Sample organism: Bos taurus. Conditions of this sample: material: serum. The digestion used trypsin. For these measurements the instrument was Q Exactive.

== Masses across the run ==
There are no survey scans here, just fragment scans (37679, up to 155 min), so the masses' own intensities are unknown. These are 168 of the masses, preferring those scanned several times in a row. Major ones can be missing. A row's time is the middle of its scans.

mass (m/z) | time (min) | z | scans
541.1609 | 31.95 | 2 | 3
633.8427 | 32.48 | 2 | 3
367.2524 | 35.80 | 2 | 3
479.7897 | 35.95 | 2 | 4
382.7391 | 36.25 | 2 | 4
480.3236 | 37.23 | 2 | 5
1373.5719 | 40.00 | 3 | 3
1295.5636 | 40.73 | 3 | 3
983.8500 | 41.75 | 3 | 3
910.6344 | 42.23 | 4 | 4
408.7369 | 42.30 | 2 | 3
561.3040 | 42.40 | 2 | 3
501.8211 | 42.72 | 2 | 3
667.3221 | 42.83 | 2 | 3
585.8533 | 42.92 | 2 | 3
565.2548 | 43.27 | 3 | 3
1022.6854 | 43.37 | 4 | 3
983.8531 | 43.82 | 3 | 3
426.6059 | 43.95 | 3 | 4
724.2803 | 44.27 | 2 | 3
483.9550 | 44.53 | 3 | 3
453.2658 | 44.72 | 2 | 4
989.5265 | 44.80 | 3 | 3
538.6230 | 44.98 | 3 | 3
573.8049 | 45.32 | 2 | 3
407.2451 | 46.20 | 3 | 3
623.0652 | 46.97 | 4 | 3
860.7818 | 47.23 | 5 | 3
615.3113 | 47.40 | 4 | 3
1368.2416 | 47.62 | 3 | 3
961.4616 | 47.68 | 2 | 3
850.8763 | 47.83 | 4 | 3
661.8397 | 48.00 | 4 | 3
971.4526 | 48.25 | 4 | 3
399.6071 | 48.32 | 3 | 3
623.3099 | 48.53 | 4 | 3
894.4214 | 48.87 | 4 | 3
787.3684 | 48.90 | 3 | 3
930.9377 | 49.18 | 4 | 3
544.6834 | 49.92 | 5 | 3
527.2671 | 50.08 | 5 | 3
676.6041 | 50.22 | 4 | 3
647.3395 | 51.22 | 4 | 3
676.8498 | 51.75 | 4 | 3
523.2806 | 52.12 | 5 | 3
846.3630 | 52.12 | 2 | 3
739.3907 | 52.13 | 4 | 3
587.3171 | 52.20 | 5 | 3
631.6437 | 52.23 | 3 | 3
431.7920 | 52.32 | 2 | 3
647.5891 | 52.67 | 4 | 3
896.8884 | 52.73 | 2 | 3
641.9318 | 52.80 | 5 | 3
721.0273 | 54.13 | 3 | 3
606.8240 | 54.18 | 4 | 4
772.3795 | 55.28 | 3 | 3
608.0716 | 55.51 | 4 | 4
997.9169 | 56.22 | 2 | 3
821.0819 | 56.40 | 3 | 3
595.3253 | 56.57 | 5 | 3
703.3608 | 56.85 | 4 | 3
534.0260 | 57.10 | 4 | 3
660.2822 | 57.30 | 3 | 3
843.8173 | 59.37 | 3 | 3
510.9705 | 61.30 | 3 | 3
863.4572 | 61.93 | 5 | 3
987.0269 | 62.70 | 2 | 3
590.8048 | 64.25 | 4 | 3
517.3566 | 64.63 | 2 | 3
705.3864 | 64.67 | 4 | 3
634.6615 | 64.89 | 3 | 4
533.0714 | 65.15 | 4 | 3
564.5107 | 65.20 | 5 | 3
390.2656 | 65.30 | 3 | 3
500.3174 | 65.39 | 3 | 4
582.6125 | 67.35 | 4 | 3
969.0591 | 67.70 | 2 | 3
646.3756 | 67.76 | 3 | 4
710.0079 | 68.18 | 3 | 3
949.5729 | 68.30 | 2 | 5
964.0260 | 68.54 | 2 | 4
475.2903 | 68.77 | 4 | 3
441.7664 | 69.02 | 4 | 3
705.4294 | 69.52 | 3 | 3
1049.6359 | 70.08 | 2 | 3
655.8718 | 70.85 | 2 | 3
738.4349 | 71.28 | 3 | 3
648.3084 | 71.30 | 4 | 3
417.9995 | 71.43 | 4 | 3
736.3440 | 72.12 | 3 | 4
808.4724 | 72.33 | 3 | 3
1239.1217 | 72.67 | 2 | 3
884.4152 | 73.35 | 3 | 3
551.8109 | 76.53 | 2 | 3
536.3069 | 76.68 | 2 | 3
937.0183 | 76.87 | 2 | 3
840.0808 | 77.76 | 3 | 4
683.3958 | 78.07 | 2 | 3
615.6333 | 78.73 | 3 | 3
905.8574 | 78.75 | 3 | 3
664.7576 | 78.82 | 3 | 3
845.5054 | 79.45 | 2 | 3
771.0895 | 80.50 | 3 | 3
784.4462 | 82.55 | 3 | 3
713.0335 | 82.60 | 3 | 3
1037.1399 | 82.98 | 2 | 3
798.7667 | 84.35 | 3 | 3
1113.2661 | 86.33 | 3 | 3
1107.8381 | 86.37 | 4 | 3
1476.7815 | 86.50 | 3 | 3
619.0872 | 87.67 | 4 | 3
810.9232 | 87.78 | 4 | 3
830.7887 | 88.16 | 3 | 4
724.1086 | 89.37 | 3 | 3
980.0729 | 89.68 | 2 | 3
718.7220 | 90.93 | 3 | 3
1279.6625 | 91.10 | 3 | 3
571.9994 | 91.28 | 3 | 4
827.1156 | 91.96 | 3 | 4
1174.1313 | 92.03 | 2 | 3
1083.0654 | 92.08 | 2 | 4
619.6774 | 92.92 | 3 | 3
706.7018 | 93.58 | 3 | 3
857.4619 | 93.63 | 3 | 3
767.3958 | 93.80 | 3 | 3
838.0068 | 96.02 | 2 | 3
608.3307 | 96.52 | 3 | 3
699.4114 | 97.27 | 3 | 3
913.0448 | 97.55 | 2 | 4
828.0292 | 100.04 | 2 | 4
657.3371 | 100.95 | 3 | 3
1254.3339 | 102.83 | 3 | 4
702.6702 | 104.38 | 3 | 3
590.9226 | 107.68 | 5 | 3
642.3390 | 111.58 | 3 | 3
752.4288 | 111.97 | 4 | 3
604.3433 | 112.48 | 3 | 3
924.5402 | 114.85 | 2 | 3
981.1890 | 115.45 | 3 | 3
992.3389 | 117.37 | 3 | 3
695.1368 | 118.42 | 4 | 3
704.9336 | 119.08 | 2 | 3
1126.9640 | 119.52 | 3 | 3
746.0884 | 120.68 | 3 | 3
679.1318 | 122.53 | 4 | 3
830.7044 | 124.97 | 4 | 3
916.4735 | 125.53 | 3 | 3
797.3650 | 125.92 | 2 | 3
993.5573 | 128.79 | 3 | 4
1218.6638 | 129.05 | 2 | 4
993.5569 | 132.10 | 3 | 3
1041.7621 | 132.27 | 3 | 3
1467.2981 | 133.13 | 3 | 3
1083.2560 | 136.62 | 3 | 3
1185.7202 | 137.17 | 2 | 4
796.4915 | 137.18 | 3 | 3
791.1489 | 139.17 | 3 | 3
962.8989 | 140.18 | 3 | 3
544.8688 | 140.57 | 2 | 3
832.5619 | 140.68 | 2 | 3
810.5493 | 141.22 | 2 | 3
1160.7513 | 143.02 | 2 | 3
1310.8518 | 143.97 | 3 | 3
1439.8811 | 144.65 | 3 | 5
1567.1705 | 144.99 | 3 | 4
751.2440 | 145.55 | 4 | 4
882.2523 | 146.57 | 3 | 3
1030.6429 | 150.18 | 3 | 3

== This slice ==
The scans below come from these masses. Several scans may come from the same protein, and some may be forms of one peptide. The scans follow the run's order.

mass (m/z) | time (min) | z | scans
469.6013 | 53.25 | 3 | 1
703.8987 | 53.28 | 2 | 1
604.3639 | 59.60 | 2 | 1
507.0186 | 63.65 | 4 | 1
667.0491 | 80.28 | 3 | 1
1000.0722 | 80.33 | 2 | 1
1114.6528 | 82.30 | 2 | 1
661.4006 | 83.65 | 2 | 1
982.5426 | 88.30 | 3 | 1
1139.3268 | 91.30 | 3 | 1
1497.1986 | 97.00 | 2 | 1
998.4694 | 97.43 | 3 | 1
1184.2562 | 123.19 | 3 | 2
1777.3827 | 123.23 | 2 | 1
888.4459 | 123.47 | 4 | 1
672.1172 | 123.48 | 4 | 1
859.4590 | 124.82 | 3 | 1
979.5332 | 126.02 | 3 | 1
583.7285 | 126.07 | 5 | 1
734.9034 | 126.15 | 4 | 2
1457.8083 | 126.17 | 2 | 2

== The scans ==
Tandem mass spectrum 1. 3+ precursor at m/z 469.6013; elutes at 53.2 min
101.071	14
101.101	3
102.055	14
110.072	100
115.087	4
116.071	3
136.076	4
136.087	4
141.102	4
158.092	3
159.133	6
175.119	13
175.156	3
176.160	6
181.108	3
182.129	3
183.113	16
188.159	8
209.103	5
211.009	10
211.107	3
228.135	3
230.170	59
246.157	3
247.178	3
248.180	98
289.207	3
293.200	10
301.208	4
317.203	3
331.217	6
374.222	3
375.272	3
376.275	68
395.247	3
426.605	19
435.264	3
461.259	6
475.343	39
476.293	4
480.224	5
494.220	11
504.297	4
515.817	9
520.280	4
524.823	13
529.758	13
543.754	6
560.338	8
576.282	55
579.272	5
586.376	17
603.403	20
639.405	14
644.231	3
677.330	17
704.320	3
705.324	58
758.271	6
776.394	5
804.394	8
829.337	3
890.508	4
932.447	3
Candidate sequences:
1. [TMT6plex]-SGSDEVQVK[TMT6plex] - 99%
Protein: Complement C3 (C3, Q2UVX4)
Fragment ions:
101.071	14	immonium Q
101.101	3	?
102.055	14	immonium E
110.072	100	?
115.087	4	?
116.071	3	?
136.076	4	?
136.087	4	?
141.102	4	?
158.092	3	?
159.133	6	?
175.119	13	?
175.156	3	?
176.160	6	?
181.108	3	?
182.129	3	?
183.113	16	?
188.159	8	?
209.103	5	?
211.009	10	?
211.107	3	?
228.135	3	?
230.170	59	whole tag
246.157	3	?
247.178	3	?
248.180	98	?
289.207	3	a1
293.200	10	?
301.208	4	?
317.203	3	b1
331.217	6	?
374.222	3	b2
375.272	3	?
376.275	68	y1
395.247	3	?
426.605	19	?
435.264	3	?
461.259	6	b3
475.343	39	y2
476.293	4	?
480.224	5	?
494.220	11	?
504.297	4	?
515.817	9	?
520.280	4	?
524.823	13	?
529.758	13	?
543.754	6	?
560.338	8	?
576.282	55	b4
579.272	5	?
586.376	17	y3-NH3
603.403	20	y3
639.405	14	?
644.231	3	?
677.330	17	a5
704.320	3	?
705.324	58	b5
758.271	6	?
776.394	5	a6
804.394	8	b6
829.337	3	?
890.508	4	?
932.447	3	b7

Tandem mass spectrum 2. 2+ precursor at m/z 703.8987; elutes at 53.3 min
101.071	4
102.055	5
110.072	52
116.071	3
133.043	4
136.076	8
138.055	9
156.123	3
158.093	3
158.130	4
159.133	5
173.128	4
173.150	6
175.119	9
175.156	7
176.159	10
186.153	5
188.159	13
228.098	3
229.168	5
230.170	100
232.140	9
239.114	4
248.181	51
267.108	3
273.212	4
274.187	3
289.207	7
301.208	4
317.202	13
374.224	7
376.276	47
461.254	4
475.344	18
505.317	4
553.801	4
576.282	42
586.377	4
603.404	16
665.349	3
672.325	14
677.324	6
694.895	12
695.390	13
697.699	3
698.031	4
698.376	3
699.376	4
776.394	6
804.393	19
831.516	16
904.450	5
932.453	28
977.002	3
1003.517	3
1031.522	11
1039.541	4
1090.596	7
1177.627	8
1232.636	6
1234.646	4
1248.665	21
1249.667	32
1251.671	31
The same neutral mass as scan 1, in a different charge state and at about the same time. The peaks in common include that scan's b2, b3, b4, b6, b7, y1, y2 and y3.
Candidate sequences:
1. [TMT6plex]-SGSDEVQVK[TMT6plex] - 99%
Protein: Complement C3 (C3, Q2UVX4)
Fragment ions:
101.071	4	immonium Q
102.055	5	immonium E
110.072	52	?
116.071	3	?
133.043	4	?
136.076	8	?
138.055	9	?
156.123	3	?
158.093	3	?
158.130	4	?
159.133	5	?
173.128	4	?
173.150	6	?
175.119	9	?
175.156	7	?
176.159	10	?
186.153	5	?
188.159	13	?
228.098	3	?
229.168	5	?
230.170	100	whole tag
232.140	9	?
239.114	4	?
248.181	51	?
267.108	3	?
273.212	4	?
274.187	3	?
289.207	7	a1
301.208	4	?
317.202	13	b1
374.224	7	b2
376.276	47	y1
461.254	4	b3
475.344	18	y2
505.317	4	?
553.801	4	?
576.282	42	b4
586.377	4	y3-NH3
603.404	16	y3
665.349	3	?
672.325	14	?
677.324	6	?
694.895	12	precursor-H2O²⁺
695.390	13	precursor-NH3²⁺
697.699	3	?
698.031	4	?
698.376	3	?
699.376	4	?
776.394	6	a6
804.393	19	b6
831.516	16	y5
904.450	5	?
932.453	28	b7
977.002	3	?
1003.517	3	?
1031.522	11	b8
1039.541	4	?
1090.596	7	y8
1177.627	8	?
1232.636	6	?
1234.646	4	?
1248.665	21	?
1249.667	32	?
1251.671	31	?

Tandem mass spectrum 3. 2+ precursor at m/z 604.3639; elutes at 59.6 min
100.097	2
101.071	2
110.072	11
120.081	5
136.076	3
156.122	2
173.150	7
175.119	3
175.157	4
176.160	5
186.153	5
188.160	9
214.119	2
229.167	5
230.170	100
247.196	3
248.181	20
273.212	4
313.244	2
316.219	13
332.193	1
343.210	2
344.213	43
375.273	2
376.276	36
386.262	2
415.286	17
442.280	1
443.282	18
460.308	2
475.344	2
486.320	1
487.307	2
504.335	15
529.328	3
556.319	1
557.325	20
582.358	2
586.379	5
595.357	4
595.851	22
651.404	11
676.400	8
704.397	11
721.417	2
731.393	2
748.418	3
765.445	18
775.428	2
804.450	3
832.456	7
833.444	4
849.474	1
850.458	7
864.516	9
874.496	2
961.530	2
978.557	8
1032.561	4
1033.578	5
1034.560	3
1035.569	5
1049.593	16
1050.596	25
Candidate sequences: unidentified

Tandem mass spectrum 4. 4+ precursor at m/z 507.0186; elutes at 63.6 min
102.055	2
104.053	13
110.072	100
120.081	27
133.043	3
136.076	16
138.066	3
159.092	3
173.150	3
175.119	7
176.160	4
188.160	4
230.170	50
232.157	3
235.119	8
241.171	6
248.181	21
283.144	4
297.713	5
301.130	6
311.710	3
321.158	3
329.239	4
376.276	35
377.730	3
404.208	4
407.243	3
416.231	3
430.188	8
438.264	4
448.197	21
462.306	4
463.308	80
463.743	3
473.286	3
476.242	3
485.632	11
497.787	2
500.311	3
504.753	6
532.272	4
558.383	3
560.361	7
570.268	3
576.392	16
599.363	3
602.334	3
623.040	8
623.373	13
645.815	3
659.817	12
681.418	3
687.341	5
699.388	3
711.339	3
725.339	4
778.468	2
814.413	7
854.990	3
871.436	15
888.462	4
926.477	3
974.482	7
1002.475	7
Candidate sequences:
1. FYHPDK[TMT6plex]EDGMLSK[TMT6plex] - 80%
Protein: Complement C3 (C3, Q2UVX4), if the peptide is right
Fragment ions:
102.055	2	immonium E
104.053	13	immonium M
110.072	100	immonium H
120.081	27	immonium F
133.043	3	?
136.076	16	immonium Y
138.066	3	?
159.092	3	?
173.150	3	?
175.119	7	?
176.160	4	?
188.160	4	?
230.170	50	whole tag
232.157	3	y2²⁺
235.119	8	HP internal
241.171	6	?
248.181	21	?
283.144	4	a2
297.713	5	?
301.130	6	YH internal
311.710	3	?
321.158	3	?
329.239	4	?
376.276	35	y1
377.730	3	?
404.208	4	?
407.243	3	?
416.231	3	?
430.188	8	b3-H2O
438.264	4	?
448.197	21	b3
462.306	4	?
463.308	80	y2
463.743	3	?
473.286	3	?
476.242	3	?
485.632	11	?
497.787	2	?
500.311	3	?
504.753	6	?
532.272	4	?
558.383	3	y3-H2O
560.361	7	?
570.268	3	?
576.392	16	y3
599.363	3	?
602.334	3	DK[TMT6plex]E internal
623.040	8	?
623.373	13	?
645.815	3	?
659.817	12	b9²⁺
681.418	3	?
687.341	5	?
699.388	3	PDK[TMT6plex]E internal
711.339	3	?
725.339	4	b10²⁺
778.468	2	?
814.413	7	PDK[TMT6plex]ED internal
854.990	3	?
871.436	15	PDK[TMT6plex]EDG internal
888.462	4	?
926.477	3	?
974.482	7	?
1002.475	7	?

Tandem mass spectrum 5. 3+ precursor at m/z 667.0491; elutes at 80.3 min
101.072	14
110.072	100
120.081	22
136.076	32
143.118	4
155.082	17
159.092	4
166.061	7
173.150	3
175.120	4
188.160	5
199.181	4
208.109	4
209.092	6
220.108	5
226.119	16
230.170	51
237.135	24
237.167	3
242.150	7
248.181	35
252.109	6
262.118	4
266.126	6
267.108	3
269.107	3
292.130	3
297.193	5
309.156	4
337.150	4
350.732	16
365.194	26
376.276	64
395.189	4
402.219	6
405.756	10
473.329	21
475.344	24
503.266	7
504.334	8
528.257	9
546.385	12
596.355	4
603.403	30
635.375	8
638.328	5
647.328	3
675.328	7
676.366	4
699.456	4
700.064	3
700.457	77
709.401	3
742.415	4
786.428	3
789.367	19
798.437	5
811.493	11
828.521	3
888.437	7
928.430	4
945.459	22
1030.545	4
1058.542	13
Candidate sequences:
1. VHQYFNVGLIQPGAVK[TMT6plex] - 99%
Protein: Complement C3 (C3, Q2UVX4)
Fragment ions:
101.072	14	immonium Q
110.072	100	immonium H
120.081	22	immonium F
136.076	32	immonium Y
143.118	4	?
155.082	17	PG internal
159.092	4	?
166.061	7	?
173.150	3	?
175.120	4	?
188.160	5	?
199.181	4	?
208.109	4	?
209.092	6	?
220.108	5	?
226.119	16	QP internal
230.170	51	whole tag
237.135	24	b2
237.167	3	?
242.150	7	IQ internal
248.181	35	?
252.109	6	?
262.118	4	FN internal
266.126	6	HQ internal
267.108	3	?
269.107	3	?
292.130	3	QY internal
297.193	5	?
309.156	4	?
337.150	4	?
350.732	16	y5²⁺
365.194	26	b3
376.276	64	y1
395.189	4	b6²⁺
402.219	6	?
405.756	10	?
473.329	21	?
475.344	24	y2
503.266	7	?
504.334	8	?
528.257	9	b4
546.385	12	y3
596.355	4	?
603.403	30	y4
635.375	8	?
638.328	5	?
647.328	3	a5
675.328	7	b5
676.366	4	?
699.456	4	?
700.064	3	?
700.457	77	y5
709.401	3	?
742.415	4	?
786.428	3	?
789.367	19	b6
798.437	5	?
811.493	11	y6-NH3
828.521	3	y6
888.437	7	b7
928.430	4	b8-NH3
945.459	22	b8
1030.545	4	a9
1058.542	13	b9

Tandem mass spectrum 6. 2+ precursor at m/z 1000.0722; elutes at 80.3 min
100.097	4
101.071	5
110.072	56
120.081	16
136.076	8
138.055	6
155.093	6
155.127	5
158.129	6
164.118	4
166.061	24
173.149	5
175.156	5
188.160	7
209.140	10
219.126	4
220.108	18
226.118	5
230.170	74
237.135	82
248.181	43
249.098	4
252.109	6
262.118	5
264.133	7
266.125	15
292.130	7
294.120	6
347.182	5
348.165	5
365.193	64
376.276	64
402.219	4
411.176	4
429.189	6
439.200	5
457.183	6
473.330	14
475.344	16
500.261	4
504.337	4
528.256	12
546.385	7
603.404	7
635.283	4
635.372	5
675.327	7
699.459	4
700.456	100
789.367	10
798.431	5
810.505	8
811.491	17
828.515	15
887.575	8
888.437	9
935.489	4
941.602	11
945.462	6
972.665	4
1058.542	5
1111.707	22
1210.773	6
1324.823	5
Same neutral mass as scan 5, at another charge and at about the same time. Recurring here: scan 5's b8, b9, y1, y2, y3, y4, y5 and y6.
Candidate sequences:
1. VHQYFNVGLIQPGAVK[TMT6plex] - 99%
Protein: Complement C3 (C3, Q2UVX4)
Fragment ions:
100.097	4	?
101.071	5	immonium Q
110.072	56	immonium H
120.081	16	immonium F
136.076	8	immonium Y
138.055	6	?
155.093	6	?
155.127	5	?
158.129	6	?
164.118	4	?
166.061	24	?
173.149	5	?
175.156	5	?
188.160	7	?
209.140	10	a2
219.126	4	b2-H2O
220.108	18	?
226.118	5	QP internal
230.170	74	whole tag
237.135	82	b2
248.181	43	?
249.098	4	?
252.109	6	?
262.118	5	FN internal
264.133	7	QY-CO internal
266.125	15	HQ internal
292.130	7	QY internal
294.120	6	?
347.182	5	b3-H2O
348.165	5	b3-NH3
365.193	64	b3
376.276	64	y1
402.219	4	?
411.176	4	?
429.189	6	HQY internal
439.200	5	QYF internal
457.183	6	?
473.330	14	?
475.344	16	y2
500.261	4	a4
504.337	4	?
528.256	12	b4
546.385	7	y3
603.404	7	y4
635.283	4	?
635.372	5	?
675.327	7	b5
699.459	4	?
700.456	100	y5
789.367	10	b6
798.431	5	?
810.505	8	?
811.491	17	y6-NH3
828.515	15	y6
887.575	8	?
888.437	9	b7
935.489	4	?
941.602	11	y7
945.462	6	b8
972.665	4	?
1058.542	5	b9
1111.707	22	y9
1210.773	6	y10
1324.823	5	y11

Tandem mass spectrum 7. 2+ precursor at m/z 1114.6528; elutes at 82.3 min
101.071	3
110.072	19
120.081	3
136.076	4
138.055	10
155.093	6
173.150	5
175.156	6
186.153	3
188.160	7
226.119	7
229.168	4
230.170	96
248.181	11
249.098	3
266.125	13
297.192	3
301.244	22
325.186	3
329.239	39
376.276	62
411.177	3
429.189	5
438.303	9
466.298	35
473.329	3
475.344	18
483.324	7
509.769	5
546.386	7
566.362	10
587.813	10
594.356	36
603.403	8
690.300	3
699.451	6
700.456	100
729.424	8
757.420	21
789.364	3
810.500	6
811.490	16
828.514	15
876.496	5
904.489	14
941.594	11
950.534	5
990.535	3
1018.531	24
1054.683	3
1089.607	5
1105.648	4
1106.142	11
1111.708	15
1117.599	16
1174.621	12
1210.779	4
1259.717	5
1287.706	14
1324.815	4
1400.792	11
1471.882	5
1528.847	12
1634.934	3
Against scan 6, the neutral mass is about 229.16 Da heavier. Recurring here: scan 6's y3, y4, y5, y6, y7, y9, y10 and y11. Shifted by that mass: that scan's b2 to 466.30, b3 to 594.36, b4 to 757.42, b5 to 904.49, b6 to 1018.53.
Candidate sequences:
1. [TMT6plex]-VHQYFNVGLIQPGAVK[TMT6plex] - 99%
Protein: Complement C3 (C3, Q2UVX4)
Fragment ions:
101.071	3	immonium Q
110.072	19	immonium H
120.081	3	immonium F
136.076	4	immonium Y
138.055	10	?
155.093	6	?
173.150	5	?
175.156	6	?
186.153	3	?
188.160	7	?
226.119	7	QP internal
229.168	4	?
230.170	96	whole tag
248.181	11	?
249.098	3	?
266.125	13	HQ internal
297.192	3	?
301.244	22	a1
325.186	3	PGAV internal
329.239	39	b1
376.276	62	y1
411.177	3	?
429.189	5	HQY internal
438.303	9	a2
466.298	35	b2
473.329	3	?
475.344	18	y2
483.324	7	?
509.769	5	?
546.386	7	y3
566.362	10	a3
587.813	10	b8²⁺
594.356	36	b3
603.403	8	y4
690.300	3	?
699.451	6	?
700.456	100	y5
729.424	8	a4
757.420	21	b4
789.364	3	?
810.500	6	?
811.490	16	y6-NH3
828.514	15	y6
876.496	5	a5
904.489	14	b5
941.594	11	y7
950.534	5	y15²⁺
990.535	3	a6
1018.531	24	b6
1054.683	3	y8
1089.607	5	a7
1105.648	4	precursor-H2O²⁺
1106.142	11	precursor-NH3²⁺
1111.708	15	y9
1117.599	16	b7
1174.621	12	b8
1210.779	4	y10
1259.717	5	a9
1287.706	14	b9
1324.815	4	y11
1400.792	11	b10
1471.882	5	y12
1528.847	12	b11
1634.934	3	y13

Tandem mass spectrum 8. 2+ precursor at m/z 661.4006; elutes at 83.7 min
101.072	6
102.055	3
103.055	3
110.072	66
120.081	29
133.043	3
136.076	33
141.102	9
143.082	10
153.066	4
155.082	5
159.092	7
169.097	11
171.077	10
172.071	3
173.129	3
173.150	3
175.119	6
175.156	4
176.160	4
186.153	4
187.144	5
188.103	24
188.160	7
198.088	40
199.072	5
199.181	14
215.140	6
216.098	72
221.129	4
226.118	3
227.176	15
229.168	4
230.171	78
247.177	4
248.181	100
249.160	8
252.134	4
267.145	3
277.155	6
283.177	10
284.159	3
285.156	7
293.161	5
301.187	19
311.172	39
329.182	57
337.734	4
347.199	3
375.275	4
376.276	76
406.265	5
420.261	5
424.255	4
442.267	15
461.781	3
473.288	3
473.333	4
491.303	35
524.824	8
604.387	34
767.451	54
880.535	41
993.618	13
Candidate sequences:
1. NTLIIYLDK[TMT6plex] - 99%
Protein: Complement C3 (C3, Q2UVX4)
Fragment ions:
101.072	6	?
102.055	3	?
103.055	3	?
110.072	66	?
120.081	29	?
133.043	3	?
136.076	33	immonium Y
141.102	9	?
143.082	10	?
153.066	4	?
155.082	5	?
159.092	7	?
169.097	11	?
171.077	10	?
172.071	3	?
173.129	3	?
173.150	3	?
175.119	6	?
175.156	4	?
176.160	4	?
186.153	4	?
187.144	5	TL-CO internal
188.103	24	a2
188.160	7	?
198.088	40	b2-H2O
199.072	5	b2-NH3
199.181	14	LI-CO internal
215.140	6	TL internal
216.098	72	b2
221.129	4	?
226.118	3	?
227.176	15	LI internal
229.168	4	?
230.171	78	whole tag
247.177	4	?
248.181	100	?
249.160	8	IY-CO internal
252.134	4	?
267.145	3	?
277.155	6	IY internal
283.177	10	?
284.159	3	?
285.156	7	?
293.161	5	?
301.187	19	a3
311.172	39	b3-H2O
329.182	57	b3
337.734	4	?
347.199	3	?
375.275	4	?
376.276	76	y1
406.265	5	?
420.261	5	?
424.255	4	b4-H2O
442.267	15	b4
461.781	3	?
473.288	3	y2-H2O
473.333	4	?
491.303	35	y2
524.824	8	?
604.387	34	y3
767.451	54	y4
880.535	41	y5
993.618	13	y6

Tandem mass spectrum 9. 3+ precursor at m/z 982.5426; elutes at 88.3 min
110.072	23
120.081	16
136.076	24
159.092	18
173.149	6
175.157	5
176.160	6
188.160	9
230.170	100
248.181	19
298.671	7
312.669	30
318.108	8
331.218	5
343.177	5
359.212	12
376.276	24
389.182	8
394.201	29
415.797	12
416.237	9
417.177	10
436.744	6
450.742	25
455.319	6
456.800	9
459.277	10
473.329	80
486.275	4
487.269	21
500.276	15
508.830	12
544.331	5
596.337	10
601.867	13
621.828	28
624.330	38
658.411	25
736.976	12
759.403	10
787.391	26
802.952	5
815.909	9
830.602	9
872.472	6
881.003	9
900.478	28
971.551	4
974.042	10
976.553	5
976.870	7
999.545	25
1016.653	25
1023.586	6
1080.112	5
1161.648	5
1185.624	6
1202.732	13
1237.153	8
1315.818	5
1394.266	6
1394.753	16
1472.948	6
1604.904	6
Candidate sequences:
1. [TMT6plex]-EGAHYLVWGVSSDLWGEK[TMT6plex]PK[TMT6plex] - 99%
Protein: Complement C3 (C3, Q2UVX4)
Fragment ions:
110.072	23	immonium H
120.081	16	?
136.076	24	immonium Y
159.092	18	immonium W
173.149	6	?
175.157	5	?
176.160	6	?
188.160	9	?
230.170	100	whole tag
248.181	19	?
298.671	7	?
312.669	30	b4²⁺
318.108	8	?
331.218	5	a1
343.177	5	VWG internal
359.212	12	b1
376.276	24	y1
389.182	8	?
394.201	29	b5²⁺
415.797	12	y3²⁺
416.237	9	b2
417.177	10	?
436.744	6	?
450.742	25	b6²⁺
455.319	6	y2-H2O
456.800	9	?
459.277	10	a3
473.329	80	y2
486.275	4	?
487.269	21	b3
500.276	15	b7²⁺
508.830	12	y5²⁺
544.331	5	GEK[TMT6plex] internal
596.337	10	a4
601.867	13	y6²⁺
621.828	28	b9²⁺
624.330	38	b4
658.411	25	y7²⁺
736.976	12	?
759.403	10	a5
787.391	26	b5
802.952	5	y10²⁺
815.909	9	b13²⁺
830.602	9	?
872.472	6	?
881.003	9	y12²⁺
900.478	28	b6
971.551	4	a7
974.042	10	y13²⁺
976.553	5	?
976.870	7	precursor-NH3³⁺
999.545	25	b7
1016.653	25	y5
1023.586	6	?
1080.112	5	y15²⁺
1161.648	5	y16²⁺
1185.624	6	b8
1202.732	13	y6
1237.153	8	b18²⁺
1315.818	5	y7
1394.266	6	?
1394.753	16	?
1472.948	6	?
1604.904	6	y10

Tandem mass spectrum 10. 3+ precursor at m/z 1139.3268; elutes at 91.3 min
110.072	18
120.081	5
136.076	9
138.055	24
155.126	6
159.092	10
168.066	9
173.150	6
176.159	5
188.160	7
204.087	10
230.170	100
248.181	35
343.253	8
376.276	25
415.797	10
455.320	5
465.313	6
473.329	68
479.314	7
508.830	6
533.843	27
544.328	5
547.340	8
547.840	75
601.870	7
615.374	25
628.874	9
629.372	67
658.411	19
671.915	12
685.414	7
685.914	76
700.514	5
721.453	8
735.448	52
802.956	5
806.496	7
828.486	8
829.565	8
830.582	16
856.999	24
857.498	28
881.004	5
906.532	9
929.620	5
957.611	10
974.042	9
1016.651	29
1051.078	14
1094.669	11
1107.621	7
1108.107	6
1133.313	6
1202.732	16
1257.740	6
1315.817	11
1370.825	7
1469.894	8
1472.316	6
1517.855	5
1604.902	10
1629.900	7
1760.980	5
Against scan 9, the neutral mass is about 470.35 Da heavier. Shared peaks include scan 9's y6, y6²⁺, y7, y7²⁺, y10, y10²⁺, y12²⁺ and y13²⁺. Moved by the same mass, divided by the ion's charge: scan 9's b1 to 829.57 (b3 here), b3 to 957.61 (b5 here), b4 to 1094.67 (b6 here), b4²⁺ to 547.84 (b6²⁺ here), b5 to 1257.74 (b7 here).
Candidate sequences:
1. [TMT6plex]-LK[TMT6plex]EGAHYLVWGVSSDLWGEK[TMT6plex]PK[TMT6plex] - 99%
Protein: Complement C3 (C3, Q2UVX4)
Fragment ions:
110.072	18	immonium H
120.081	5	?
136.076	9	immonium Y
138.055	24	?
155.126	6	?
159.092	10	immonium W
168.066	9	?
173.150	6	?
176.159	5	?
188.160	7	?
204.087	10	?
230.170	100	whole tag
248.181	35	?
343.253	8	b1
376.276	25	y1
415.797	10	y3²⁺
455.320	5	y2-H2O
465.313	6	?
473.329	68	y2
479.314	7	b5²⁺
508.830	6	y5²⁺
533.843	27	?
544.328	5	K[TMT6plex]EG internal
547.340	8	?
547.840	75	b6²⁺
601.870	7	y6²⁺
615.374	25	?
628.874	9	?
629.372	67	b7²⁺
658.411	19	y7²⁺
671.915	12	?
685.414	7	?
685.914	76	b8²⁺
700.514	5	b2
721.453	8	?
735.448	52	b9²⁺
802.956	5	y10²⁺
806.496	7	?
828.486	8	b10²⁺
829.565	8	b3
830.582	16	y3
856.999	24	b11²⁺
857.498	28	b11²⁺+i
881.004	5	y12²⁺
906.532	9	b12²⁺
929.620	5	a5
957.611	10	b5
974.042	9	y13²⁺
1016.651	29	y5
1051.078	14	b15²⁺
1094.669	11	b6
1107.621	7	b16²⁺
1108.107	6	?
1133.313	6	precursor-H2O³⁺
1202.732	16	y6
1257.740	6	b7
1315.817	11	y7
1370.825	7	b8
1469.894	8	b9
1472.316	6	b20²⁺
1517.855	5	?
1604.902	10	y10
1629.900	7	?
1760.980	5	y12

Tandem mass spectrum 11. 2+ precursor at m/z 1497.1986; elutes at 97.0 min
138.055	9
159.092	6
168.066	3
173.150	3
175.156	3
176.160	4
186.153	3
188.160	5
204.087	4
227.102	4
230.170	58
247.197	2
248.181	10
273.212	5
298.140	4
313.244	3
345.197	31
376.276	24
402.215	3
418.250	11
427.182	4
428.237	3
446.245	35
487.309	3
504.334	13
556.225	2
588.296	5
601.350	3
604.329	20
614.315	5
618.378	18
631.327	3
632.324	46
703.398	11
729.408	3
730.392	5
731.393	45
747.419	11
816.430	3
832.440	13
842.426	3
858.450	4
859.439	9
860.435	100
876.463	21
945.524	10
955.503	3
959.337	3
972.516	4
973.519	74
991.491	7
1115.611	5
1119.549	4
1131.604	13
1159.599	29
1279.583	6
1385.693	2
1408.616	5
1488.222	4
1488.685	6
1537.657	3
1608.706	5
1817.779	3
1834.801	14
Candidate sequences:
1. [TMT6plex]-DTWVELWPEAEEC[Carbamidomethyl]QDEENQK[TMT6plex] - 99%
Protein: Complement C3 (C3, Q2UVX4)
Fragment ions:
138.055	9	?
159.092	6	immonium W
168.066	3	?
173.150	3	?
175.156	3	?
176.160	4	?
186.153	3	?
188.160	5	?
204.087	4	?
227.102	4	PE internal
230.170	58	whole tag
247.197	2	?
248.181	10	?
273.212	5	?
298.140	4	PEA internal
313.244	3	?
345.197	31	b1
376.276	24	y1
402.215	3	?
418.250	11	a2
427.182	4	PEAE internal
428.237	3	b2-H2O
446.245	35	b2
487.309	3	y2-NH3
504.334	13	y2
556.225	2	PEAEE internal
588.296	5	?
601.350	3	y3-NH3
604.329	20	a3
614.315	5	b3-H2O
618.378	18	y3
631.327	3	?
632.324	46	b3
703.398	11	a4
729.408	3	y4-H2O
730.392	5	y4-NH3
731.393	45	b4
747.419	11	y4
816.430	3	?
832.440	13	a5
842.426	3	b5-H2O
858.450	4	y5-H2O
859.439	9	y5-NH3
860.435	100	b5
876.463	21	y5
945.524	10	a6
955.503	3	b6-H2O
959.337	3	?
972.516	4	?
973.519	74	b6
991.491	7	y6
1115.611	5	?
1119.549	4	y7
1131.604	13	a7
1159.599	29	b7
1279.583	6	y8
1385.693	2	b9
1408.616	5	y9
1488.222	4	?
1488.685	6	precursor-NH3²⁺
1537.657	3	y10
1608.706	5	y11
1817.779	3	y13-NH3
1834.801	14	y13

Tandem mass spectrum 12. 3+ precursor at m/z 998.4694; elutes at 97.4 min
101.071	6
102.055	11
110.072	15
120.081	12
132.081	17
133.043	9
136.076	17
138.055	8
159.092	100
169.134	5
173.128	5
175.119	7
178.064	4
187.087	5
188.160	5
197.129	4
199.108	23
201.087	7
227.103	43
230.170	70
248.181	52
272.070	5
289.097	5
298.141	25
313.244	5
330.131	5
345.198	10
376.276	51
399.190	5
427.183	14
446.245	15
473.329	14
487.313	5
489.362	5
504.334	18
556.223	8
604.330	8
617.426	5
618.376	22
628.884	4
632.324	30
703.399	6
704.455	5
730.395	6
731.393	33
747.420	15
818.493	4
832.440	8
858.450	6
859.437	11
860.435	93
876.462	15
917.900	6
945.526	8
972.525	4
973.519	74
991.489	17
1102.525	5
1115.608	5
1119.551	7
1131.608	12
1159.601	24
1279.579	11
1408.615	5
The same neutral mass as scan 11, at another charge and at about the same time. Shared peaks include that scan's y2, y3, y4, y5, y6, y7, y8 and y9.
Candidate sequences:
1. [TMT6plex]-DTWVELWPEAEEC[Carbamidomethyl]QDEENQK[TMT6plex] - 99%
Protein: Complement C3 (C3, Q2UVX4)
Fragment ions:
101.071	6	immonium Q
102.055	11	immonium E
110.072	15	?
120.081	12	?
132.081	17	?
133.043	9	immonium C(cam)
136.076	17	?
138.055	8	?
159.092	100	immonium W
169.134	5	?
173.128	5	?
175.119	7	?
178.064	4	?
187.087	5	?
188.160	5	?
197.129	4	?
199.108	23	PE-CO internal
201.087	7	EA internal
227.103	43	PE internal
230.170	70	whole tag
248.181	52	?
272.070	5	?
289.097	5	C[Carbamidomethyl]Q internal
298.141	25	PEA internal
313.244	5	?
330.131	5	EAE internal
345.198	10	b1
376.276	51	y1
399.190	5	?
427.183	14	PEAE internal
446.245	15	b2
473.329	14	?
487.313	5	y2-NH3
489.362	5	?
504.334	18	y2
556.223	8	PEAEE internal
604.330	8	a3
617.426	5	?
618.376	22	y3
628.884	4	?
632.324	30	b3
703.399	6	a4
704.455	5	?
730.395	6	y4-NH3
731.393	33	b4
747.420	15	y4
818.493	4	?
832.440	8	a5
858.450	6	y5-H2O
859.437	11	y5-NH3
860.435	93	b5
876.462	15	y5
917.900	6	y13²⁺
945.526	8	a6
972.525	4	?
973.519	74	b6
991.489	17	y6
1102.525	5	y7-NH3
1115.608	5	?
1119.551	7	y7
1131.608	12	a7
1159.601	24	b7
1279.579	11	y8
1408.615	5	y9

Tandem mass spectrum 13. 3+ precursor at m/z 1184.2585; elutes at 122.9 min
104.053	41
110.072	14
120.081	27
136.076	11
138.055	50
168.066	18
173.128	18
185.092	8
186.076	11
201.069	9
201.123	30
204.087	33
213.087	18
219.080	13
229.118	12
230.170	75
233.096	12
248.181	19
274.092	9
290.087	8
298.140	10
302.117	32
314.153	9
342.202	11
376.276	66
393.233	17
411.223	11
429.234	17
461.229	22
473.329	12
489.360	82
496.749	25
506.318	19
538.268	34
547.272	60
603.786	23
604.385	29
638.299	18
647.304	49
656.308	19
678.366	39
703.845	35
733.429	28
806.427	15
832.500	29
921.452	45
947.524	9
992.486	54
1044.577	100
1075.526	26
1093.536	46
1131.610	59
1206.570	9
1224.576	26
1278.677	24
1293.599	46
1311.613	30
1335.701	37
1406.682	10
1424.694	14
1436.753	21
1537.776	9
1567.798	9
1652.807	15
Candidate sequences:
1. [TMT6plex]-YLGDQDATMSILDISMMTGFSPDVEDLK[TMT6plex] - 99%
Protein: Complement C3 (C3, Q2UVX4)
Fragment ions:
104.053	41	immonium M
110.072	14	?
120.081	27	immonium F
136.076	11	immonium Y
138.055	50	?
168.066	18	?
173.128	18	SI-CO internal
185.092	8	SP internal
186.076	11	?
201.069	9	MS-H2O internal
201.123	30	SI internal
204.087	33	?
213.087	18	PD internal
219.080	13	MS internal
229.118	12	LD internal
230.170	75	whole tag
233.096	12	TM internal
248.181	19	?
274.092	9	?
290.087	8	?
298.140	10	?
302.117	32	?
314.153	9	?
342.202	11	ILD internal
376.276	66	y1
393.233	17	b1
411.223	11	?
429.234	17	SILD internal
461.229	22	?
473.329	12	?
489.360	82	y2
496.749	25	?
506.318	19	b2
538.268	34	?
547.272	60	?
603.786	23	?
604.385	29	y3
638.299	18	?
647.304	49	?
656.308	19	?
678.366	39	b4
703.845	35	?
733.429	28	y4
806.427	15	b5
832.500	29	y5
921.452	45	b6
947.524	9	y6
992.486	54	b7
1044.577	100	y7
1075.526	26	b8-H2O
1093.536	46	b8
1131.610	59	y8
1206.570	9	b9-H2O
1224.576	26	b9
1278.677	24	y9
1293.599	46	b10-H2O
1311.613	30	b10
1335.701	37	y10
1406.682	10	b11-H2O
1424.694	14	b11
1436.753	21	y11
1537.776	9	b12
1567.798	9	y12
1652.807	15	b13

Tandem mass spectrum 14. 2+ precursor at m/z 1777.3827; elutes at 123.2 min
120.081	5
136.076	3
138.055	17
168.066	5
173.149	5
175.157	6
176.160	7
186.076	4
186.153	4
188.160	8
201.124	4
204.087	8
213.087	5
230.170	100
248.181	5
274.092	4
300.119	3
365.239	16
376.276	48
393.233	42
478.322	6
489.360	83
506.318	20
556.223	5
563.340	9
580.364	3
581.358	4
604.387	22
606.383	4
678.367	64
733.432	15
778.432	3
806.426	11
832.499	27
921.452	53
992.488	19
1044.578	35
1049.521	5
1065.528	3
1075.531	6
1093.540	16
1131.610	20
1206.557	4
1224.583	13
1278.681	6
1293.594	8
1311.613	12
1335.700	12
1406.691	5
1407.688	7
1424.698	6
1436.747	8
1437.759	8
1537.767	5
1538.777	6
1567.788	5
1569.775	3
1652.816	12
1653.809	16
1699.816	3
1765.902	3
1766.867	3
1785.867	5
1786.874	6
Candidate sequences:
1. [TMT6plex]-YLGDQDATMSILDISMMTGFSPDVEDLK[TMT6plex] with an M+3 precursor - 99%
Protein: Complement C3 (C3, Q2UVX4)
Fragment ions:
120.081	5	immonium F
136.076	3	immonium Y
138.055	17	?
168.066	5	?
173.149	5	?
175.157	6	?
176.160	7	?
186.076	4	?
186.153	4	?
188.160	8	?
201.124	4	SI internal
204.087	8	?
213.087	5	PD internal
230.170	100	whole tag
248.181	5	?
274.092	4	?
300.119	3	SPD internal
365.239	16	a1
376.276	48	y1
393.233	42	b1
478.322	6	a2
489.360	83	y2
506.318	20	b2
556.223	5	PDVED internal
563.340	9	b3
580.364	3	?
581.358	4	?
604.387	22	y3
606.383	4	?
678.367	64	b4
733.432	15	y4
778.432	3	a5
806.426	11	b5
832.499	27	y5
921.452	53	b6
992.488	19	b7
1044.578	35	y7
1049.521	5	?
1065.528	3	?
1075.531	6	b8-H2O
1093.540	16	b8
1131.610	20	y8
1206.557	4	?
1224.583	13	b9
1278.681	6	y9
1293.594	8	b10-H2O
1311.613	12	b10
1335.700	12	y10
1406.691	5	b11-H2O
1407.688	7	b11-H2O+i
1424.698	6	b11
1436.747	8	y11
1437.759	8	y11+i
1537.767	5	b12
1538.777	6	b12+i
1567.788	5	y12
1569.775	3	?
1652.816	12	b13
1653.809	16	b13+i
1699.816	3	?
1765.902	3	b14
1766.867	3	precursor-H2O²⁺
1785.867	5	y14
1786.874	6	y14+i

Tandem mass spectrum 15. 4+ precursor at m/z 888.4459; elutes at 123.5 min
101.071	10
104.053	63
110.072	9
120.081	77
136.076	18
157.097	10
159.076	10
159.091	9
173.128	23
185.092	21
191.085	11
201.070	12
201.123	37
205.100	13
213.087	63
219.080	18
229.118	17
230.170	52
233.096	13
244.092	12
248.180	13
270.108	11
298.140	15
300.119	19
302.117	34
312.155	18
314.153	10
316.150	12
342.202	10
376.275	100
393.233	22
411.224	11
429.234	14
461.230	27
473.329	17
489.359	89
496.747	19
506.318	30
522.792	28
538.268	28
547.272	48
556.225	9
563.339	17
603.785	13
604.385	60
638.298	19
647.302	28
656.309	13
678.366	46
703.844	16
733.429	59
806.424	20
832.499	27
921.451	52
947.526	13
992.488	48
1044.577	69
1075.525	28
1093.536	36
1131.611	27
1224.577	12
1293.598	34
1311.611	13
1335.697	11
Same neutral mass as scan 13, at another charge. Recurring here: that scan's y2, y3, y4, y5, y6, y7, y8 and y10.
Candidate sequences:
1. [TMT6plex]-YLGDQDATMSILDISMMTGFSPDVEDLK[TMT6plex] - 90%
Protein: Complement C3 (C3, Q2UVX4)
Fragment ions:
101.071	10	immonium Q
104.053	63	immonium M
110.072	9	?
120.081	77	immonium F
136.076	18	immonium Y
157.097	10	SP-CO internal
159.076	10	TG internal
159.091	9	?
173.128	23	SI-CO internal
185.092	21	SP internal
191.085	11	MS-CO internal
201.070	12	MS-H2O internal
201.123	37	SI internal
205.100	13	TM-CO internal
213.087	63	PD internal
219.080	18	MS internal
229.118	17	LD internal
230.170	52	whole tag
233.096	13	TM internal
244.092	12	DQ internal
248.180	13	?
270.108	11	?
298.140	15	DIS-H2O internal
300.119	19	SPD internal
302.117	34	?
312.155	18	PDV internal
314.153	10	?
316.150	12	DIS internal
342.202	10	ILD internal
376.275	100	y1
393.233	22	b1
411.224	11	?
429.234	14	SILD internal
461.230	27	?
473.329	17	?
489.359	89	y2
496.747	19	?
506.318	30	b2
522.792	28	y7²⁺
538.268	28	?
547.272	48	?
556.225	9	PDVED internal
563.339	17	b3
603.785	13	?
604.385	60	y3
638.298	19	?
647.302	28	?
656.309	13	?
678.366	46	b4
703.844	16	?
733.429	59	y4
806.424	20	b5
832.499	27	y5
921.451	52	b6
947.526	13	y6
992.488	48	b7
1044.577	69	y7
1075.525	28	b8-H2O
1093.536	36	b8
1131.611	27	y8
1224.577	12	b9
1293.598	34	b10-H2O
1311.611	13	b10
1335.697	11	y10

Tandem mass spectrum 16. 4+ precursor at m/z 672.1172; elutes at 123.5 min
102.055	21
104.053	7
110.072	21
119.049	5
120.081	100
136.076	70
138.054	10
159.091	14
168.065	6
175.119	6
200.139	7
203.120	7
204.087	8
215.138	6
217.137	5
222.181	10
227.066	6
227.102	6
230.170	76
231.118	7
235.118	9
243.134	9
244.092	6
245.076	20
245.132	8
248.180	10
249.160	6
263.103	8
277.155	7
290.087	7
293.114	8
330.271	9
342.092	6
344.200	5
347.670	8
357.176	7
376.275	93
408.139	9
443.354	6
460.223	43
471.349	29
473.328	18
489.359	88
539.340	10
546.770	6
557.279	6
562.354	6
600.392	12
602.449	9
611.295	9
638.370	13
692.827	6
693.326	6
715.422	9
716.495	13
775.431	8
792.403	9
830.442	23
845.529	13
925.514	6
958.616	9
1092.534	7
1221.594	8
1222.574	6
Candidate sequences:
1. K[TMT6plex]LEDDFDEYIMVIENIIK[TMT6plex] - 98%
Protein: Complement C3 (C3, Q2UVX4)
Fragment ions:
102.055	21	immonium E
104.053	7	immonium M
110.072	21	?
119.049	5	?
120.081	100	immonium F
136.076	70	immonium Y
138.054	10	?
159.091	14	?
168.065	6	?
175.119	6	?
200.139	7	?
203.120	7	MV-CO internal
204.087	8	?
215.138	6	LE-CO internal
217.137	5	IM-CO internal
222.181	10	?
227.066	6	ED-H2O internal
227.102	6	?
230.170	76	whole tag
231.118	7	MV internal
235.118	9	?
243.134	9	LE internal
244.092	6	EN internal
245.076	20	ED internal
245.132	8	IM internal
248.180	10	?
249.160	6	YI-CO internal
263.103	8	DF internal
277.155	7	YI internal
290.087	7	?
293.114	8	EY internal
330.271	9	a1
342.092	6	?
344.200	5	IMV internal
347.670	8	?
357.176	7	IEN internal
376.275	93	y1
408.139	9	DEY internal
443.354	6	a2
460.223	43	?
471.349	29	b2
473.328	18	?
489.359	88	y2
539.340	10	?
546.770	6	b7²⁺
557.279	6	?
562.354	6	?
600.392	12	b3
602.449	9	y3
611.295	9	b8²⁺
638.370	13	?
692.827	6	b9²⁺
693.326	6	b9²⁺+i
715.422	9	b4
716.495	13	y4
775.431	8	?
792.403	9	?
830.442	23	b5
845.529	13	y5
925.514	6	?
958.616	9	y6
1092.534	7	b7
1221.594	8	b8
1222.574	6	?

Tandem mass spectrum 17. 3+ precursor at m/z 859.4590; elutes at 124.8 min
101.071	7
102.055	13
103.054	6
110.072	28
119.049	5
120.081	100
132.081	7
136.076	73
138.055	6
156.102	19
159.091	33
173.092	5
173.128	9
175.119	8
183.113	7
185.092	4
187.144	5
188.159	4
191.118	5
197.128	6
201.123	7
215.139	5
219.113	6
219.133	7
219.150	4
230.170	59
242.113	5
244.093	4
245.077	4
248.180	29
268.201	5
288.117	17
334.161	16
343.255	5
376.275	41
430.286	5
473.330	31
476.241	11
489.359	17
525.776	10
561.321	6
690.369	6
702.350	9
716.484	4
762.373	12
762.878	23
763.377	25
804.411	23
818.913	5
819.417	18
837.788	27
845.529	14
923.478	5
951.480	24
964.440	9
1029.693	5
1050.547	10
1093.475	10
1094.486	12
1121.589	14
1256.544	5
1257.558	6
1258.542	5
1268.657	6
Candidate sequences:
1. [TMT6plex]-LEDDFDEYIM[Oxidation]VIENIIK[TMT6plex] with an M+3 precursor - 99%
Protein: Complement C3 (C3, Q2UVX4)
Fragment ions:
101.071	7	?
102.055	13	immonium E
103.054	6	?
110.072	28	?
119.049	5	?
120.081	100	immonium F
132.081	7	?
136.076	73	immonium Y
138.055	6	?
156.102	19	?
159.091	33	?
173.092	5	?
173.128	9	?
175.119	8	?
183.113	7	?
185.092	4	?
187.144	5	?
188.159	4	?
191.118	5	?
197.128	6	?
201.123	7	?
215.139	5	?
219.113	6	?
219.133	7	?
219.150	4	?
230.170	59	whole tag
242.113	5	?
244.093	4	?
245.077	4	?
248.180	29	?
268.201	5	?
288.117	17	?
334.161	16	?
343.255	5	b1
376.275	41	y1
430.286	5	?
473.330	31	?
476.241	11	?
489.359	17	y2
525.776	10	?
561.321	6	?
690.369	6	?
702.350	9	b4
716.484	4	y4
762.373	12	?
762.878	23	?
763.377	25	?
804.411	23	?
818.913	5	?
819.417	18	?
837.788	27	?
845.529	14	y5
923.478	5	?
951.480	24	?
964.440	9	b6
1029.693	5	?
1050.547	10	?
1093.475	10	b7
1094.486	12	b7+i
1121.589	14	?
1256.544	5	b8
1257.558	6	b8+i
1258.542	5	?
1268.657	6	?

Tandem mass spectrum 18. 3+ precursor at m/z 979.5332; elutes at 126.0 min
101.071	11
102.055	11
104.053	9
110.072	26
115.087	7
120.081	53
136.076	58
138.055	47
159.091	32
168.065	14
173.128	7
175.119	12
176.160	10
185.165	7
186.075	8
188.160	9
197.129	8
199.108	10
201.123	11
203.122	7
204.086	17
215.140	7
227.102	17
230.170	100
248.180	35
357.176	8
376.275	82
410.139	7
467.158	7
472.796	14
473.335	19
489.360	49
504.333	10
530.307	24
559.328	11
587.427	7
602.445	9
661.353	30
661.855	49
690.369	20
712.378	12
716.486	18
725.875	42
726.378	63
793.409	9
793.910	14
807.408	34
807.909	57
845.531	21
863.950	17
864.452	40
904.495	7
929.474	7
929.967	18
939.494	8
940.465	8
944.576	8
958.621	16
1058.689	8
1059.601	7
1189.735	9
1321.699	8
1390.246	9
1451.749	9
Candidate sequences: unknown

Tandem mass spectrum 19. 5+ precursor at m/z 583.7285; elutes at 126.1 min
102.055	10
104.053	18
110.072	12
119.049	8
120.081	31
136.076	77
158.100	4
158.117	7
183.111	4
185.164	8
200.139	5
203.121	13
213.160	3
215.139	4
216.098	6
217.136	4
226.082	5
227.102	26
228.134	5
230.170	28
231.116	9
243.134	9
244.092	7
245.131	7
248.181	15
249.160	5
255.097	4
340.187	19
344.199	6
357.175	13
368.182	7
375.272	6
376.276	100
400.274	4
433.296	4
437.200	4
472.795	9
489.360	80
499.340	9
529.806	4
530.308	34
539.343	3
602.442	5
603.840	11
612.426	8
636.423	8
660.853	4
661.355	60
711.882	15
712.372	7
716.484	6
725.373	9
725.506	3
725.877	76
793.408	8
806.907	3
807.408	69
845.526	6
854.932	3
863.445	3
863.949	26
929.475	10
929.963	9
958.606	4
Relative to scan 16, the neutral mass is about 229.17 Da heavier. The peaks in common include that scan's y1, y2, y3, y4, y5 and y6. Shifted by that mass, divided by the ion's charge: that scan's b7²⁺ to 661.36, b8²⁺ to 725.88, b9²⁺ to 807.41.
Candidate sequences:
1. [TMT6plex]-K[TMT6plex]LEDDFDEYIMVIENIIK[TMT6plex] - 99%
Protein: Complement C3 (C3, Q2UVX4)
Fragment ions:
102.055	10	immonium E
104.053	18	immonium M
110.072	12	?
119.049	8	?
120.081	31	immonium F
136.076	77	immonium Y
158.100	4	?
158.117	7	?
183.111	4	?
185.164	8	VI-CO internal
200.139	5	NI-CO internal
203.121	13	MV-CO internal
213.160	3	VI internal
215.139	4	LE-CO internal
216.098	6	EN-CO internal
217.136	4	IM-CO internal
226.082	5	EN-H2O internal
227.102	26	?
228.134	5	NI internal
230.170	28	whole tag
231.116	9	MV internal
243.134	9	LE internal
244.092	7	EN internal
245.131	7	IM internal
248.181	15	?
249.160	5	?
255.097	4	?
340.187	19	?
344.199	6	IMV internal
357.175	13	IEN internal
368.182	7	?
375.272	6	?
376.276	100	y1
400.274	4	?
433.296	4	?
437.200	4	?
472.795	9	b4²⁺
489.360	80	y2
499.340	9	?
529.806	4	?
530.308	34	b5²⁺
539.343	3	?
602.442	5	y3
603.840	11	b6²⁺
612.426	8	?
636.423	8	?
660.853	4	?
661.355	60	b7²⁺
711.882	15	?
712.372	7	?
716.484	6	y4
725.373	9	?
725.506	3	?
725.877	76	b8²⁺
793.408	8	?
806.907	3	?
807.408	69	b9²⁺
845.526	6	y5
854.932	3	?
863.445	3	?
863.949	26	b10²⁺
929.475	10	b11²⁺
929.963	9	?
958.606	4	y6

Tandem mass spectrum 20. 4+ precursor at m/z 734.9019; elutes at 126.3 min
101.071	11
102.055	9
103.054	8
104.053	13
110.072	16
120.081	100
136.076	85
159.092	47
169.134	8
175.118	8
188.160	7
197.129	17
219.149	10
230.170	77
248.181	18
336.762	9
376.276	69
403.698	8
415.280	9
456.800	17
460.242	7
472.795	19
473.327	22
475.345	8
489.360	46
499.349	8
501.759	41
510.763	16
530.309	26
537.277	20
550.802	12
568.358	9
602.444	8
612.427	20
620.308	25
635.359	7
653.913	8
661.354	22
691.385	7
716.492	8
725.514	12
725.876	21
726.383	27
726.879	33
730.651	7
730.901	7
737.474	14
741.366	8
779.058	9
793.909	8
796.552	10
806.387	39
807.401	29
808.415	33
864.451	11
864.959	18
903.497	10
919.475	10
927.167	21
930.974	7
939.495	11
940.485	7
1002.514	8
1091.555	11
Relative to scan 19, this peptide measures about 21.97 Da heavier. Recurring here: that scan's b5²⁺, b7²⁺, b8²⁺, b9²⁺, y1, y2, y3 and y4.
Candidate sequences:
1. [TMT6plex]-K[TMT6plex]LEDDFDEYIMVIENIIK[TMT6plex] with a sodium ion in place of a proton (+21.982 Da); the site is not settled - 90%
Protein: Complement C3 (C3, Q2UVX4)
Fragment ions:
101.071	11	?
102.055	9	immonium E
103.054	8	?
104.053	13	immonium M
110.072	16	?
120.081	100	immonium F
136.076	85	immonium Y
159.092	47	?
169.134	8	?
175.118	8	?
188.160	7	?
197.129	17	?
219.149	10	?
230.170	77	whole tag
248.181	18	?
336.762	9	?
376.276	69	y1
403.698	8	?
415.280	9	b3²⁺
456.800	17	?
460.242	7	?
472.795	19	b4²⁺
473.327	22	?
475.345	8	?
489.360	46	y2
499.349	8	?
501.759	41	?
510.763	16	?
530.309	26	b5²⁺
537.277	20	?
550.802	12	?
568.358	9	?
602.444	8	y3
612.427	20	?
620.308	25	?
635.359	7	?
653.913	8	?
661.354	22	b7²⁺
691.385	7	?
716.492	8	y4
725.514	12	?
725.876	21	b8²⁺
726.383	27	b8²⁺+i
726.879	33	b8²⁺+2i
730.651	7	precursor-NH3⁴⁺
730.901	7	precursor-NH3⁴⁺+i
737.474	14	?
741.366	8	?
779.058	9	?
793.909	8	?
796.552	10	?
806.387	39	?
807.401	29	b9²⁺
808.415	33	?
864.451	11	?
864.959	18	?
903.497	10	?
919.475	10	?
927.167	21	?
930.974	7	?
939.495	11	y13²⁺
940.485	7	?
1002.514	8	?
1091.555	11	?

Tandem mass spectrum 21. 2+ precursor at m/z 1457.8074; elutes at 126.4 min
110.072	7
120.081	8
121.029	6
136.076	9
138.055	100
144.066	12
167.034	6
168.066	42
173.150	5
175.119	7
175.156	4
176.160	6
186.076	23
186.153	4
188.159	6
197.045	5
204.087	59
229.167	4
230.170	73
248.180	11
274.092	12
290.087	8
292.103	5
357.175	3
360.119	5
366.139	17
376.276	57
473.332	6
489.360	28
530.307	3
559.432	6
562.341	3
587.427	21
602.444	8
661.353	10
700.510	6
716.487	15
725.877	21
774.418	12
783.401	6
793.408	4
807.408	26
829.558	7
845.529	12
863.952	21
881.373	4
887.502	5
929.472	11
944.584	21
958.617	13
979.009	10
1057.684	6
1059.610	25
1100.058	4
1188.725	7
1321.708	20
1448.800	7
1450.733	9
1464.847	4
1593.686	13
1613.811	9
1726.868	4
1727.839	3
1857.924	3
The same neutral mass as scan 19, at another charge and at about the same time. The peaks in common include scan 19's b10²⁺, b11²⁺, y1, y2, y3, y4, y5 and y6.
Candidate sequences:
1. [TMT6plex]-K[TMT6plex]LEDDFDEYIMVIENIIK[TMT6plex] - 99%
Protein: Complement C3 (C3, Q2UVX4)
Fragment ions:
110.072	7	?
120.081	8	immonium F
121.029	6	?
136.076	9	immonium Y
138.055	100	?
144.066	12	?
167.034	6	?
168.066	42	?
173.150	5	?
175.119	7	?
175.156	4	?
176.160	6	?
186.076	23	?
186.153	4	?
188.159	6	?
197.045	5	?
204.087	59	?
229.167	4	?
230.170	73	whole tag
248.180	11	?
274.092	12	?
290.087	8	?
292.103	5	?
357.175	3	IEN internal
360.119	5	?
366.139	17	?
376.276	57	y1
473.332	6	?
489.360	28	y2
530.307	3	?
559.432	6	a1
562.341	3	?
587.427	21	b1
602.444	8	y3
661.353	10	?
700.510	6	b2
716.487	15	y4
725.877	21	?
774.418	12	?
783.401	6	?
793.408	4	?
807.408	26	b9²⁺
829.558	7	b3
845.529	12	y5
863.952	21	b10²⁺
881.373	4	?
887.502	5	?
929.472	11	b11²⁺
944.584	21	b4
958.617	13	y6
979.009	10	b12²⁺
1057.684	6	y7
1059.610	25	b5
1100.058	4	b14²⁺
1188.725	7	y8
1321.708	20	b7
1448.800	7	precursor-H2O²⁺
1450.733	9	b8
1464.847	4	?
1593.686	13	?
1613.811	9	b9
1726.868	4	?
1727.839	3	?
1857.924	3	b11

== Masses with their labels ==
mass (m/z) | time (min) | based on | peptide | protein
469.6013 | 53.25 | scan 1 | [TMT6plex]-SGSDEVQVK[TMT6plex] | C3
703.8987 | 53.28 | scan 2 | [TMT6plex]-SGSDEVQVK[TMT6plex] | C3
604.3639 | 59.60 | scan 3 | unknown | -
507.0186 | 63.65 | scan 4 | FYHPDK[TMT6plex]EDGMLSK[TMT6plex] (uncertain) | C3, if the peptide is right
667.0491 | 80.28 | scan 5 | VHQYFNVGLIQPGAVK[TMT6plex] | C3
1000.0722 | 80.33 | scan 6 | VHQYFNVGLIQPGAVK[TMT6plex] | C3
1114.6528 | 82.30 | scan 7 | [TMT6plex]-VHQYFNVGLIQPGAVK[TMT6plex] | C3
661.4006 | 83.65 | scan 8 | NTLIIYLDK[TMT6plex] | C3
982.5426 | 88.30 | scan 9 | [TMT6plex]-EGAHYLVWGVSSDLWGEK[TMT6plex]PK[TMT6plex] | C3
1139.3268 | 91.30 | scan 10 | [TMT6plex]-LK[TMT6plex]EGAHYLVWGVSSDLWGEK[TMT6plex]PK[TMT6plex] | C3
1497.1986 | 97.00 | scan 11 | [TMT6plex]-DTWVELWPEAEEC[Carbamidomethyl]QDEENQK[TMT6plex] | C3
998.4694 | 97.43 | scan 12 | [TMT6plex]-DTWVELWPEAEEC[Carbamidomethyl]QDEENQK[TMT6plex] | C3
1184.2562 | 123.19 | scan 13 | [TMT6plex]-YLGDQDATMSILDISMMTGFSPDVEDLK[TMT6plex] | C3
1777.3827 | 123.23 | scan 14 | [TMT6plex]-YLGDQDATMSILDISMMTGFSPDVEDLK[TMT6plex] with an M+3 precursor | C3
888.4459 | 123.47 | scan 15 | [TMT6plex]-YLGDQDATMSILDISMMTGFSPDVEDLK[TMT6plex] | C3
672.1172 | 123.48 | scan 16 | K[TMT6plex]LEDDFDEYIMVIENIIK[TMT6plex] | C3
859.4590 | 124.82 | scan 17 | [TMT6plex]-LEDDFDEYIM[Oxidation]VIENIIK[TMT6plex] with an M+3 precursor | C3
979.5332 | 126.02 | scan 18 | unknown | -
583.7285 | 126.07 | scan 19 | [TMT6plex]-K[TMT6plex]LEDDFDEYIMVIENIIK[TMT6plex] | C3
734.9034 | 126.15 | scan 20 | [TMT6plex]-K[TMT6plex]LEDDFDEYIMVIENIIK[TMT6plex], carrying a sodium ion in place of a proton (+21.982 Da) at an undetermined site | C3
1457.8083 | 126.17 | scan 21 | [TMT6plex]-K[TMT6plex]LEDDFDEYIMVIENIIK[TMT6plex] | C3

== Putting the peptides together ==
- Scans 1, 2, 5, 6, 7, 8, 9, 10, 11, 12, 13, 14, 15, 16, 17, 19, 20 and 21: 9 peptides of Complement C3 (C3, Q2UVX4). These scans cover residues 1391-1418, 1440-1448, 1461-1476, 1551-1577, 1594-1615 and 1623-1642 of its 1661 residues. Scan 4 may belong here too.